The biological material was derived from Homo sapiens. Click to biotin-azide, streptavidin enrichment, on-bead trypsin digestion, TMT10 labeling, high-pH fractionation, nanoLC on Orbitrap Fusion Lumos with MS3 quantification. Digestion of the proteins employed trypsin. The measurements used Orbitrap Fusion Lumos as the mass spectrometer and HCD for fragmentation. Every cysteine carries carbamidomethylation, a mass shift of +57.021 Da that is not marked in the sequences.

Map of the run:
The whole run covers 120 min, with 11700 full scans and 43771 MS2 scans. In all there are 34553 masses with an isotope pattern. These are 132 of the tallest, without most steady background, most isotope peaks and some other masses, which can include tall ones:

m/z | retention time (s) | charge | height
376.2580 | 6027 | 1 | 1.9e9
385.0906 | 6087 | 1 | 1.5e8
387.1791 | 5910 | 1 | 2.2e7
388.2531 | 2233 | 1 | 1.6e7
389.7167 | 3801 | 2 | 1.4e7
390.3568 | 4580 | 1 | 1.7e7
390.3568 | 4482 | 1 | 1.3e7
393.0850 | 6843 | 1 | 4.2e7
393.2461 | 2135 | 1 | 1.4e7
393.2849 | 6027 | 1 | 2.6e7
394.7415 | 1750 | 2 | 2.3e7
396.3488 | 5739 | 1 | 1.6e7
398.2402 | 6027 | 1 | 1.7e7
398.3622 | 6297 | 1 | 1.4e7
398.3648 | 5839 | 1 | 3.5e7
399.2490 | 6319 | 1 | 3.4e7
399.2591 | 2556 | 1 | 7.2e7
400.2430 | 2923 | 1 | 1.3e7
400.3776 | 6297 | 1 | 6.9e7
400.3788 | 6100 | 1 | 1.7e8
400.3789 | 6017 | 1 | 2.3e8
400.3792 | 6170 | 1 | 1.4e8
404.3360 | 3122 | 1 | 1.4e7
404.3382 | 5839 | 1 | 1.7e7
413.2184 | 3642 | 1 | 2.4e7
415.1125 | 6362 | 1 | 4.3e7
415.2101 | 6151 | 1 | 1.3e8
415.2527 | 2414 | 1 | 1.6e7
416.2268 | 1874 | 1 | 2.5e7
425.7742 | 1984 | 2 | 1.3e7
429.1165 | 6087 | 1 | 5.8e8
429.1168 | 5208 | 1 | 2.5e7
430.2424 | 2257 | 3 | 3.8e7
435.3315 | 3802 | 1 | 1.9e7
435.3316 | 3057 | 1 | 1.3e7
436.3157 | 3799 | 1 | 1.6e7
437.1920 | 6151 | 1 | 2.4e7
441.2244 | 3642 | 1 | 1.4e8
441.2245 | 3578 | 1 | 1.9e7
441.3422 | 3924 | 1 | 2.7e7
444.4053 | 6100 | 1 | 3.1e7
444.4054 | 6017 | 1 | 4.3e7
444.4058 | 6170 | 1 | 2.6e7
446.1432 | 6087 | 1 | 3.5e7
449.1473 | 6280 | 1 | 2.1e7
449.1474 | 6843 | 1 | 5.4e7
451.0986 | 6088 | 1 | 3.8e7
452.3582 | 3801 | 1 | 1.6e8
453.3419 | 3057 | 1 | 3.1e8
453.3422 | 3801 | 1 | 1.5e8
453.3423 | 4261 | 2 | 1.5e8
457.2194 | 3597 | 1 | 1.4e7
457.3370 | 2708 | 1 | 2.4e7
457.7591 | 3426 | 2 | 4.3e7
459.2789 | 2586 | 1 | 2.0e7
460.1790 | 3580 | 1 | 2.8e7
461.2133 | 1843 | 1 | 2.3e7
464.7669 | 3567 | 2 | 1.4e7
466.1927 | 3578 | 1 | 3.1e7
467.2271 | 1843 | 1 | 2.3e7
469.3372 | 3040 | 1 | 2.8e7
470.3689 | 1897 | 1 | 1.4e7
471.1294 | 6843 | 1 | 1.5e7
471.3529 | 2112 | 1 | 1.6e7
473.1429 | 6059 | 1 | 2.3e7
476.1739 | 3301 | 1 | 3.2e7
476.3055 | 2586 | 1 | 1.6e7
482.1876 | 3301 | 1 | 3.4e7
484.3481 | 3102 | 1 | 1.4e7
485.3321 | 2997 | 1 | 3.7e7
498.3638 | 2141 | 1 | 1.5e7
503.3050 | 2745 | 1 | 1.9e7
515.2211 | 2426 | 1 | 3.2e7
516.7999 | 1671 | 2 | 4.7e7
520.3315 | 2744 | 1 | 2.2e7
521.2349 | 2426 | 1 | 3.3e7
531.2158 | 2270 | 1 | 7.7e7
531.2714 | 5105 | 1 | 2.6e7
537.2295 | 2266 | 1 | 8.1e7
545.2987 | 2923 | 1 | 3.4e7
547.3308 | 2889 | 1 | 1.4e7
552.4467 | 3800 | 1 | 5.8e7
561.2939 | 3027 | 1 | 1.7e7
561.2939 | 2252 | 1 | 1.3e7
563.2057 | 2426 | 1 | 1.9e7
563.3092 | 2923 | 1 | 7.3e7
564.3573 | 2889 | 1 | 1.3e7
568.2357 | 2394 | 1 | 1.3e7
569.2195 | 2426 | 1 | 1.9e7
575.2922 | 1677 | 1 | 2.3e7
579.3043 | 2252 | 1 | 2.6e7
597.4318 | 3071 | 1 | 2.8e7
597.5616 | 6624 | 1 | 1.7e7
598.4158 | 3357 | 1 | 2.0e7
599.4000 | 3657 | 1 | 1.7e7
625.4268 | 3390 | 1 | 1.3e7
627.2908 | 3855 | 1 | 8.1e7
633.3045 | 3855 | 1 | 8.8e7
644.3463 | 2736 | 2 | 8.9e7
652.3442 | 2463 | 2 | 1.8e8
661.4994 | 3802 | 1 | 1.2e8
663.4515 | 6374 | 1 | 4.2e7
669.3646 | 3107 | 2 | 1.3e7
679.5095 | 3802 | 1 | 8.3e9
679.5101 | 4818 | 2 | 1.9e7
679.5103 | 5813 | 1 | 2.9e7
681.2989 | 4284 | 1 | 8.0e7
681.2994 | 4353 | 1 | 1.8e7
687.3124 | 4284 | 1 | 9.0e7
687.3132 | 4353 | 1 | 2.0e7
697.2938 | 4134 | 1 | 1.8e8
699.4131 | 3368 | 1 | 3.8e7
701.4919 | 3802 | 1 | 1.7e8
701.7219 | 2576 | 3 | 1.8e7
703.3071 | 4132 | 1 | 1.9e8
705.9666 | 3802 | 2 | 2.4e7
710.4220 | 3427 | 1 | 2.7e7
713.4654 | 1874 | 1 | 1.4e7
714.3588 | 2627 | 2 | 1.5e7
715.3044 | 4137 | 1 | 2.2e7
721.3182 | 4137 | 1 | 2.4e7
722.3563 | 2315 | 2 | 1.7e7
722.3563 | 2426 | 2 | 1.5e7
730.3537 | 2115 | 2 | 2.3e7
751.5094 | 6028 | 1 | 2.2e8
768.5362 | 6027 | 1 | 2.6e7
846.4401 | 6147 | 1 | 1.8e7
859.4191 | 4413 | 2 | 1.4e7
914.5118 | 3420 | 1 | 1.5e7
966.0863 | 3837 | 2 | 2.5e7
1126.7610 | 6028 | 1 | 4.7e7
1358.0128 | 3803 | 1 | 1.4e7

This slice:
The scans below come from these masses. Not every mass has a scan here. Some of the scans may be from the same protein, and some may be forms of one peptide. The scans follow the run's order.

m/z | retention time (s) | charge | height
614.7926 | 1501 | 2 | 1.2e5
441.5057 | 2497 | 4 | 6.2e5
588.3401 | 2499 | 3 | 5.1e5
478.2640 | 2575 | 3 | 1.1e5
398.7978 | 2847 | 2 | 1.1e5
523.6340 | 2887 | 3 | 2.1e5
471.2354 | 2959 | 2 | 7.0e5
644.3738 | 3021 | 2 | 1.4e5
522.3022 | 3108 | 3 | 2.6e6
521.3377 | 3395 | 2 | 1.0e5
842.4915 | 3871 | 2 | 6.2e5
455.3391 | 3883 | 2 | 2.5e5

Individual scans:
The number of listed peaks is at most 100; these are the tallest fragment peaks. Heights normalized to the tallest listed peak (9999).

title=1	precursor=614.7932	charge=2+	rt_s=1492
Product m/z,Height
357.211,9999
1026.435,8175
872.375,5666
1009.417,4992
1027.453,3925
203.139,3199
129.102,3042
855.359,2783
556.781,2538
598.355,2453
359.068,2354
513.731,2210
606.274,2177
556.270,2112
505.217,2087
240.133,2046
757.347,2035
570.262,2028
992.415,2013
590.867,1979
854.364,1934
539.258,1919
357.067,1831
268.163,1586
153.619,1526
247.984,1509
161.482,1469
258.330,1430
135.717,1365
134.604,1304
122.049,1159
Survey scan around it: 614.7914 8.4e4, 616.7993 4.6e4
Putative IDs: {"SLMVNPEM(+15.99)YK via the M+1 peak": 0.25, "SLM(+15.99)VNPEMYK via the M+1 peak": 0.15, "anything else": 0.60}
Positional isomers that this scan does not fully resolve.
Protein: TPR and ankyrin repeat-containing protein 1 (TRANK1, O15050), if the peptide is right
Assignments for the first candidate: 129.102 y1-H2O | 1027.453 y8

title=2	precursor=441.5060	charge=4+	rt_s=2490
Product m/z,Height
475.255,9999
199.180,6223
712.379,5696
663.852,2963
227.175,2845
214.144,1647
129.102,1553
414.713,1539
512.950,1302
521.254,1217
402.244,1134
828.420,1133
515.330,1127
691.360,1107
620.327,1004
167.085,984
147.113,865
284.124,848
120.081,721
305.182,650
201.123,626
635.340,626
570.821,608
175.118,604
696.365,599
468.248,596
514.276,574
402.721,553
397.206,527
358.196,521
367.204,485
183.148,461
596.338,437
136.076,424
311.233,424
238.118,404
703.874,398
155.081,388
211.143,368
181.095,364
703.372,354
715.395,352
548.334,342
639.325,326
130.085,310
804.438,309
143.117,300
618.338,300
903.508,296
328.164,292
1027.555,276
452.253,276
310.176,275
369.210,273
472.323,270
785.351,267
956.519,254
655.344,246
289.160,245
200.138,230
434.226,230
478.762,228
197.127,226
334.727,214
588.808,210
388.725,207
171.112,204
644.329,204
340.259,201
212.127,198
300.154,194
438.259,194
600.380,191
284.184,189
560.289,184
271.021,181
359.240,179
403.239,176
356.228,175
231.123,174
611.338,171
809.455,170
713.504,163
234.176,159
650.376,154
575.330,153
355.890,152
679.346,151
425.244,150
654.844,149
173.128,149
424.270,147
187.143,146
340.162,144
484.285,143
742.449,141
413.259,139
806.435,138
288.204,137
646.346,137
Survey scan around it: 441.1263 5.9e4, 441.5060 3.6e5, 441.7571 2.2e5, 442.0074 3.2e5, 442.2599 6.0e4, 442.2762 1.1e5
Putative IDs: {"LLLPGELAKHAVSEGTK": 0.99}
Protein: Histone H2B type 1-D (H2BC5, P58876) (or a close relative)
Assignments: 129.102 y1-H2O | 130.085 y1-NH3 | 143.117 internal AV-CO | 147.113 y1 | 155.081 internal PG | 171.112 internal AV | 183.148 internal LP-CO | 199.180 a2 | 200.138 internal AK | 211.143 internal LP | 227.175 b2 | 284.124 internal PGE | 300.154 internal GEL | 305.182 y3 | 340.259 b3 | 397.206 internal LPGE | 414.713 y8^2+ | 434.226 y4 | 468.248 internal PGELA | 475.255 y14^3+ | 478.762 y9^2+ | 512.950 y15^3+ | 514.276 y10^2+ | 521.254 y5 | 570.821 y11^2+ | 596.338 internal PGELAK | 620.327 y6 | 635.340 y12^2+ | 654.844 y13-H2O^2+ | 655.344 y13-NH3^2+ | 663.852 y13^2+ | 691.360 y7 | 703.372 y14-H2O^2+ | 703.874 y14-H2O^2+ isotope | 712.379 y14^2+ | 828.420 y8 | 956.519 y9 | 1027.555 y10
Likely co-fragmented peptide: DLKPQNLLINR [z=3] - 175.118 y1 | 289.160 y2 | 402.244 y3 | 515.330 y4 | 696.365 b6 | 809.455 b7

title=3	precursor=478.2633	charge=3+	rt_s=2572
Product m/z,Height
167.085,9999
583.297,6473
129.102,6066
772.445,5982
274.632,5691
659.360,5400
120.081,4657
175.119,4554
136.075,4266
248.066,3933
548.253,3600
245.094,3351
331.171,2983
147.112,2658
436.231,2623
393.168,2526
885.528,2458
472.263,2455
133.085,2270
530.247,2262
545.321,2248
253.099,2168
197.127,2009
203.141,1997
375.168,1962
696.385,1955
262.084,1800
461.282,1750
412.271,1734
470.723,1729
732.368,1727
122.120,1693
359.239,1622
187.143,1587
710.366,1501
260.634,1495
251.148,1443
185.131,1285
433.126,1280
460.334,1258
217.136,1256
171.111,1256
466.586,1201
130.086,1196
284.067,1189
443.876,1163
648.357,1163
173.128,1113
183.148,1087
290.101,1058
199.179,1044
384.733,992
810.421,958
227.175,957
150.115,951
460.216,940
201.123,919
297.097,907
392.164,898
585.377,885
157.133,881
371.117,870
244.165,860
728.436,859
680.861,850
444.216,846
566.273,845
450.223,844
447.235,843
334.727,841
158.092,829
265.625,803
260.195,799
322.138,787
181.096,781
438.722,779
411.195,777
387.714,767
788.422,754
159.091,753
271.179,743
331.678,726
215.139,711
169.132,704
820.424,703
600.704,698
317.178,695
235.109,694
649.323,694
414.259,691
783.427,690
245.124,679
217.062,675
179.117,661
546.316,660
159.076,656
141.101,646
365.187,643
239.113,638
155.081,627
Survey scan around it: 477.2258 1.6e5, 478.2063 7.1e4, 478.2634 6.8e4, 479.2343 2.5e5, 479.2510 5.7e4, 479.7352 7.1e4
Putative IDs: {"HTATHLLNWALR": 0.99}
Protein: Alanine--tRNA ligase, mitochondrial (AARS2, Q5JTZ9)
Assignments: 158.092 y1-NH3 | 159.091 imm W | 175.119 y1 | 239.113 b2 | 265.625 b5-H2O^2+ | 271.179 y2-NH3 | 274.632 b5^2+ | 331.171 b6^2+ | 359.239 y3 | 387.714 b7^2+ | 411.195 b4 | 472.263 precursor-H2O^3+ | 530.247 b5-H2O | 545.321 y4 | 548.253 b5 | 648.357 y11^2+ | 659.360 y5 | 772.445 y6 | 885.528 y7
Likely co-fragmented peptide: M(+15.99)NIFGGFR [z=2] - 262.084 b2 | 375.168 b3 | 436.231 y4 | 583.297 y5 | 696.385 y6 | 810.421 y7

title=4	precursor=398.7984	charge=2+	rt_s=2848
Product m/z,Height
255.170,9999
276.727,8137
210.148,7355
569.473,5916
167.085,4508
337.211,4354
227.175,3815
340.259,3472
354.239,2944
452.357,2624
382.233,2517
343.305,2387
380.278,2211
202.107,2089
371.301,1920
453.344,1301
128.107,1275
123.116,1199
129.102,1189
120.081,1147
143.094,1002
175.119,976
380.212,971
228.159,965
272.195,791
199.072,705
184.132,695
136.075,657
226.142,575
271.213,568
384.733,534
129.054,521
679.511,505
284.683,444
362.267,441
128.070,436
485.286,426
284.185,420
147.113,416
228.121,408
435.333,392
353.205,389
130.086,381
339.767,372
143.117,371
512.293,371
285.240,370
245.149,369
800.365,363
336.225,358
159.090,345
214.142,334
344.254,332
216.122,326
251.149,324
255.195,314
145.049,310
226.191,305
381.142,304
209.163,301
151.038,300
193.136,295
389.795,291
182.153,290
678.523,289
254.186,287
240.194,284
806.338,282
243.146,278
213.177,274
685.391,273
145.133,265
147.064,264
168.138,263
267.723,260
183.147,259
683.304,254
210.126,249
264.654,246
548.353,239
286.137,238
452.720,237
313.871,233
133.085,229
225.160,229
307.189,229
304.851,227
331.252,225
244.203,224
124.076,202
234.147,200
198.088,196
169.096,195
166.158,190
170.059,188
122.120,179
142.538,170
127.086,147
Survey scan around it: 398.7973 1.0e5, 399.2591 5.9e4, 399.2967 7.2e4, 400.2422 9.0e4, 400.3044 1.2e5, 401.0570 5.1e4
Putative IDs: unknown

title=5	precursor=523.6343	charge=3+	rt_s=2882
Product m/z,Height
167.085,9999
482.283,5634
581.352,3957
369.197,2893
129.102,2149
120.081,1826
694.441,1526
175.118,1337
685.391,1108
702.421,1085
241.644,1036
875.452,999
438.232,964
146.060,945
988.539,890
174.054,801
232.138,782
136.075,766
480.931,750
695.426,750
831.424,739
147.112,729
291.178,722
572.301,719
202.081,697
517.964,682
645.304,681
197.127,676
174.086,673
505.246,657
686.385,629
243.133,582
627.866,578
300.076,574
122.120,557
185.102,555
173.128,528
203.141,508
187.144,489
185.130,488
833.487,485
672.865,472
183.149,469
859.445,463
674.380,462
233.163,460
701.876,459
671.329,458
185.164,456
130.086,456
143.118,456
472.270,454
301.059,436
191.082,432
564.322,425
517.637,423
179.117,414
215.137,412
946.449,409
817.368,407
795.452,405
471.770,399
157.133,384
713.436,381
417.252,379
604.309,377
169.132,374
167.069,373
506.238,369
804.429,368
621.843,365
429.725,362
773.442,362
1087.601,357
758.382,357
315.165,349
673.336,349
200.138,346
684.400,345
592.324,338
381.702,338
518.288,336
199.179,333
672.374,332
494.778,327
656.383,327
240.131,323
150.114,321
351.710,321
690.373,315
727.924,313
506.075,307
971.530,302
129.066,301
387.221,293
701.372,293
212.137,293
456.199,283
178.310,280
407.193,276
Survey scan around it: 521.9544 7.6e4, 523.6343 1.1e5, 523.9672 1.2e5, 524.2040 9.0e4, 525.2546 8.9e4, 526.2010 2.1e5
Putative IDs: {"NSLKELW(+3.99)LVIHGR": 0.90}
Protein: Cytochrome b5 type B (CYB5B, O43169)
Assignments: 174.086 a2 | 175.118 y1 | 185.102 y3^2+ | 202.081 b2 | 232.138 y2 | 241.644 y4^2+ | 291.178 y5^2+ | 315.165 b3 | 369.197 y3 | 438.232 b7^2+ | 482.283 y4 | 494.778 b8^2+ | 564.322 y5-NH3 | 572.301 b5 | 581.352 y5 | 627.866 y10^2+ | 685.391 b6 | 727.924 y12^2+ | 875.452 b7 | 988.539 b8 | 1087.601 b9

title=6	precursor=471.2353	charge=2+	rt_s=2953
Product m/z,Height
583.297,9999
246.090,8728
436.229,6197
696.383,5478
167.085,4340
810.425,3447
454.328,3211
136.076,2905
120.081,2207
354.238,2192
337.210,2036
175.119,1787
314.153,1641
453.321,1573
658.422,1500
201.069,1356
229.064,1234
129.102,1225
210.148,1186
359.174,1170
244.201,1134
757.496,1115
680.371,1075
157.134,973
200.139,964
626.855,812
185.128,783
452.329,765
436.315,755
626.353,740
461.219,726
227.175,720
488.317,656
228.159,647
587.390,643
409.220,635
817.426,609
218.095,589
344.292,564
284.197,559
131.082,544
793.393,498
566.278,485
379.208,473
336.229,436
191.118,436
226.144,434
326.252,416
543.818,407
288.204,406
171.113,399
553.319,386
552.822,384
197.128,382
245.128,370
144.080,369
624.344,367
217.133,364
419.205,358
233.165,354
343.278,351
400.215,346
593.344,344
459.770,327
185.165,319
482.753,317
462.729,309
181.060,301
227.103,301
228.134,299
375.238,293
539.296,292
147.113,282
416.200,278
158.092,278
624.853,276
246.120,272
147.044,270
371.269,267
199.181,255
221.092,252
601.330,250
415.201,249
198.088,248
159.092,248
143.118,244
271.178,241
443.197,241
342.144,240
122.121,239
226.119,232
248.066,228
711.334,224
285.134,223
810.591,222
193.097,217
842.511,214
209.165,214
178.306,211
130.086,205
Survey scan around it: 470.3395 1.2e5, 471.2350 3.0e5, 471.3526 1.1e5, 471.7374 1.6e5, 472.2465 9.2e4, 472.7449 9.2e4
Putative IDs: {"MNIFGGFR": 0.99}
Protein: Mitochondrial adenyl nucleotide antiporter SLC25A24 (SLC25A24, Q6NUK1)
Assignments: 120.081 imm F | 158.092 y1-NH3 | 175.119 y1 | 200.139 internal NI-CO | 218.095 a2 | 228.134 internal NI | 229.064 b2-NH3 | 246.090 b2 | 342.144 b3-NH3 | 359.174 b3 | 379.208 y3 | 419.205 y4-NH3 | 436.229 y4 | 583.297 y5 | 696.383 y6 | 793.393 y7-NH3 | 810.425 y7

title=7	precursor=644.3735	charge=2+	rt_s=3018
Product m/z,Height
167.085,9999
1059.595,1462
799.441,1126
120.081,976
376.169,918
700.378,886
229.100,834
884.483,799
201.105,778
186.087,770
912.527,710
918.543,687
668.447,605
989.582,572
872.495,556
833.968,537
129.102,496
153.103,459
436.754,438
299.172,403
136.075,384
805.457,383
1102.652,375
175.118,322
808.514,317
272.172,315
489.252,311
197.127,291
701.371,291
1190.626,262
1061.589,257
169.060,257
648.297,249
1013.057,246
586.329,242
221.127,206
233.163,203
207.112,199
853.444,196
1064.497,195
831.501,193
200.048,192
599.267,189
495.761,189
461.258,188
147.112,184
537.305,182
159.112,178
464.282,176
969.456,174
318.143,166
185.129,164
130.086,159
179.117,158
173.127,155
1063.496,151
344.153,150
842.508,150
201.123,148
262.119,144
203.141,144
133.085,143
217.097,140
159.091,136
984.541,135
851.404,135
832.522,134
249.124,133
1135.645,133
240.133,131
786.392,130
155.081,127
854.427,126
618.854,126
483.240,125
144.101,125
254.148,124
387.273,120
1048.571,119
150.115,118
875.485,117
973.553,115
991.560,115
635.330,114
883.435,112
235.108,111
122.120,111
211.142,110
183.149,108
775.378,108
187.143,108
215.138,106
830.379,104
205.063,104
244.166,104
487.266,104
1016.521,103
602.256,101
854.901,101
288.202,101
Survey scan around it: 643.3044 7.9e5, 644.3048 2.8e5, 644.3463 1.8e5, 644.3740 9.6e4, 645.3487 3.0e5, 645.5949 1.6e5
Putative IDs: {"GQLASYPLALVR": 0.80, "anything else": 0.20}
Protein: Mitochondrial adenyl nucleotide antiporter SLC25A24 (SLC25A24, Q6NUK1) (or a close relative), if the peptide is right
Assignments: 136.075 imm Y | 169.060 b2-NH3 | 175.118 y1 | 186.087 b2 | 299.172 b3 | 387.273 y3 | 668.447 y6 | 831.501 y7 | 918.543 y8 | 989.582 y9 | 1102.652 y10

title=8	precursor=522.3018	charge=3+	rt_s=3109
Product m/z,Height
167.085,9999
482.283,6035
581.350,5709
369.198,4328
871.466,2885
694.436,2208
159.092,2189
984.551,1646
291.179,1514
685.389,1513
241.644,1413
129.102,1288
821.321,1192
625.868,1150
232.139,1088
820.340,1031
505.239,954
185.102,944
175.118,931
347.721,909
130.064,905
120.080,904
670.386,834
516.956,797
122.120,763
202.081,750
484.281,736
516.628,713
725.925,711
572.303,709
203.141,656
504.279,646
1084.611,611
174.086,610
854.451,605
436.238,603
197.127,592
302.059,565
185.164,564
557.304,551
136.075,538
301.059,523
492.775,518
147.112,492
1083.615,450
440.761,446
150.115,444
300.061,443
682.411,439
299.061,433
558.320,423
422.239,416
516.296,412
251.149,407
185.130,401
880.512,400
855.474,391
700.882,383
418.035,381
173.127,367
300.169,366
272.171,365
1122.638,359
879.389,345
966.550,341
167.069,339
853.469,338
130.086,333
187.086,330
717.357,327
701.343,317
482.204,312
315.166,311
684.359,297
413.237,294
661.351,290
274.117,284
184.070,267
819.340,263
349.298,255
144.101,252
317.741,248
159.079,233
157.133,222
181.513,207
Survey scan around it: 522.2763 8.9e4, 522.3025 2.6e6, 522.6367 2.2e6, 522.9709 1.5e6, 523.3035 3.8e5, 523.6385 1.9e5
Compared with scan 5, the neutral mass is about 4.00 Da lighter. The peaks in common include that scan's y1, y2, y3, y3^2+, y4, y4^2+, y5 and y5^2+. Shifted by that mass, divided by the ion's charge: that scan's b7 to 871.466, b7^2+ to 436.238, b8 to 984.551, b8^2+ to 492.775, b9 to 1083.615.
Putative IDs: {"NSLKELWLVIHGR": 0.99}
Protein: Cytochrome b5 type B (CYB5B, O43169)
Assignments: 159.092 imm W | 174.086 a2 | 175.118 y1 | 184.070 b2-H2O | 185.102 y3^2+ | 202.081 b2 | 232.139 y2 | 241.644 y4^2+ | 251.149 internal IH | 291.179 y5^2+ | 300.169 internal LW | 315.166 b3 | 347.721 y6^2+ | 369.198 y3 | 436.238 b7^2+ | 440.761 y7^2+ | 482.283 y4 | 492.775 b8^2+ | 516.296 precursor-H2O^3+ | 516.628 precursor-NH3^3+ | 557.304 internal KELW | 572.303 b5 | 581.350 y5 | 625.868 y10^2+ | 682.411 y11^2+ | 685.389 b6 | 694.436 y6 | 725.925 y12^2+ | 871.466 b7 | 880.512 y7 | 966.550 b8-H2O | 984.551 b8 | 1083.615 b9 | 1122.638 y9

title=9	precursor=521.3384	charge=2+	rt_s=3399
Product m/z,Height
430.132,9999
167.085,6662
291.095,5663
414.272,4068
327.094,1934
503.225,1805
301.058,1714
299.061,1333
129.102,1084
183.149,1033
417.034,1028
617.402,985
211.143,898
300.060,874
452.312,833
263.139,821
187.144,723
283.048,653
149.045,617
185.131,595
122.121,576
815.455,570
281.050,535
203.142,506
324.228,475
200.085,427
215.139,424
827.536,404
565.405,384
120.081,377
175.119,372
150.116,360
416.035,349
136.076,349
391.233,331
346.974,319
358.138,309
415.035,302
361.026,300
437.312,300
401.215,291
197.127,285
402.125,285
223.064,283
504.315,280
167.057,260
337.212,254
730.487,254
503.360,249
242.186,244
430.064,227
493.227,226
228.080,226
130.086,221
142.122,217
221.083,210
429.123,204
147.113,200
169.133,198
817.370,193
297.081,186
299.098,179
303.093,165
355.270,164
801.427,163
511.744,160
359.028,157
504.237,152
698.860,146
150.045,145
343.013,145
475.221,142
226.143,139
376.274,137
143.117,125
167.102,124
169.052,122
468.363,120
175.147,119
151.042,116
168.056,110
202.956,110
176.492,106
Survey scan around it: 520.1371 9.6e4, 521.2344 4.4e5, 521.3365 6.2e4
Putative IDs: {"LTPLILKPF": 0.99}
Protein: Delta(14)-sterol reductase LBR (LBR, Q14739)
Assignments: 120.081 imm F | 187.144 a2 | 197.127 b2-H2O | 215.139 b2 | 263.139 y2 | 391.233 y3 | 414.272 y7^2+ | 504.315 y4 | 617.402 y5 | 730.487 y6 | 827.536 y7

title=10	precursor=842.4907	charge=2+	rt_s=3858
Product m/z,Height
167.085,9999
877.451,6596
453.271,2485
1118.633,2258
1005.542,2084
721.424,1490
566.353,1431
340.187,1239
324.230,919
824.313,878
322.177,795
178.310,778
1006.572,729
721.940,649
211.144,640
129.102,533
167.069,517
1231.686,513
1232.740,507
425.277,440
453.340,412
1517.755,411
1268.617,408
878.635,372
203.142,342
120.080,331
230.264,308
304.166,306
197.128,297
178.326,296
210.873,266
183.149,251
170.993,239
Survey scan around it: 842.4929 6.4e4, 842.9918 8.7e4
Putative IDs: {"(+27.99)-LTPLILKPFGNSISR": 0.40, "anything else": 0.60}
Protein: Delta(14)-sterol reductase LBR (LBR, Q14739), if the peptide is right
Assignments: 120.080 imm F | 183.149 internal PL-CO | 211.144 internal PL | 322.177 b3-H2O | 324.230 internal PLI | 340.187 b3 | 425.277 a4 | 453.271 b4 | 566.353 b5 | 721.424 y13^2+ | 877.451 y8 | 1005.542 y9 | 1118.633 y10

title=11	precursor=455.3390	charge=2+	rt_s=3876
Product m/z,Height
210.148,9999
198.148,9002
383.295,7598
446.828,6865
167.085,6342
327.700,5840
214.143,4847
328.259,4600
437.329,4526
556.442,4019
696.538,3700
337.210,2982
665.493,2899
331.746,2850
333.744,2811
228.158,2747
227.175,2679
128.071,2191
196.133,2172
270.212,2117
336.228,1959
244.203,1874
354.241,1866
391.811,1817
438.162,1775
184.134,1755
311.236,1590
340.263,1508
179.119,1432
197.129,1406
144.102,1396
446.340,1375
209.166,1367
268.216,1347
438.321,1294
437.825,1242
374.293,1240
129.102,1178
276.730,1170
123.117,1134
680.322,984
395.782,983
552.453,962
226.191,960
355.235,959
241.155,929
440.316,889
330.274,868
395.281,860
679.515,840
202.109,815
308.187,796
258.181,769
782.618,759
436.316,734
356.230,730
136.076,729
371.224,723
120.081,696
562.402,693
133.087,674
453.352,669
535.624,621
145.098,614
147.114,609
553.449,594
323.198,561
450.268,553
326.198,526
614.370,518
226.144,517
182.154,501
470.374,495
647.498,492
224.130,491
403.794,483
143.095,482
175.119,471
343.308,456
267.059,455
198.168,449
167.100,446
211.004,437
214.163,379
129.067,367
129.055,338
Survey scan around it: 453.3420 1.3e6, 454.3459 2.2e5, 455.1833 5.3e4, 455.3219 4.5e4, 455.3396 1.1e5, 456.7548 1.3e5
Putative IDs: unidentified

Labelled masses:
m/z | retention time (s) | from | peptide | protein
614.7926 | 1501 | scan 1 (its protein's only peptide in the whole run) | SLMVNPEM(+15.99)YK via the M+1 peak (only a guess) | TRANK1, if the peptide is right (rests on one peptide)
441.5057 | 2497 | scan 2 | LLLPGELAKHAVSEGTK | H2BC5 (or a close relative)
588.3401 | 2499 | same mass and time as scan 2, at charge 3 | LLLPGELAKHAVSEGTK | H2BC5 (or a close relative)
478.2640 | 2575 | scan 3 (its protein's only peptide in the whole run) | HTATHLLNWALR | AARS2 (rests on one peptide)
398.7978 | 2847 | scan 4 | not assigned | -
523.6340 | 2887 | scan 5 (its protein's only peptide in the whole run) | NSLKELW(+3.99)LVIHGR | CYB5B (rests on one peptide)
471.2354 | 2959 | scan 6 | MNIFGGFR | SLC25A24
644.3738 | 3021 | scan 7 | GQLASYPLALVR (uncertain) | SLC25A24 (or a close relative), if the peptide is right
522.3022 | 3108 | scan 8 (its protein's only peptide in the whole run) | NSLKELWLVIHGR | CYB5B (rests on one peptide)
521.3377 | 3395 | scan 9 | LTPLILKPF | LBR
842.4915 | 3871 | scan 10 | (+27.99)-LTPLILKPFGNSISR (only a guess) | LBR, if the peptide is right
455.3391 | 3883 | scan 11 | not assigned | -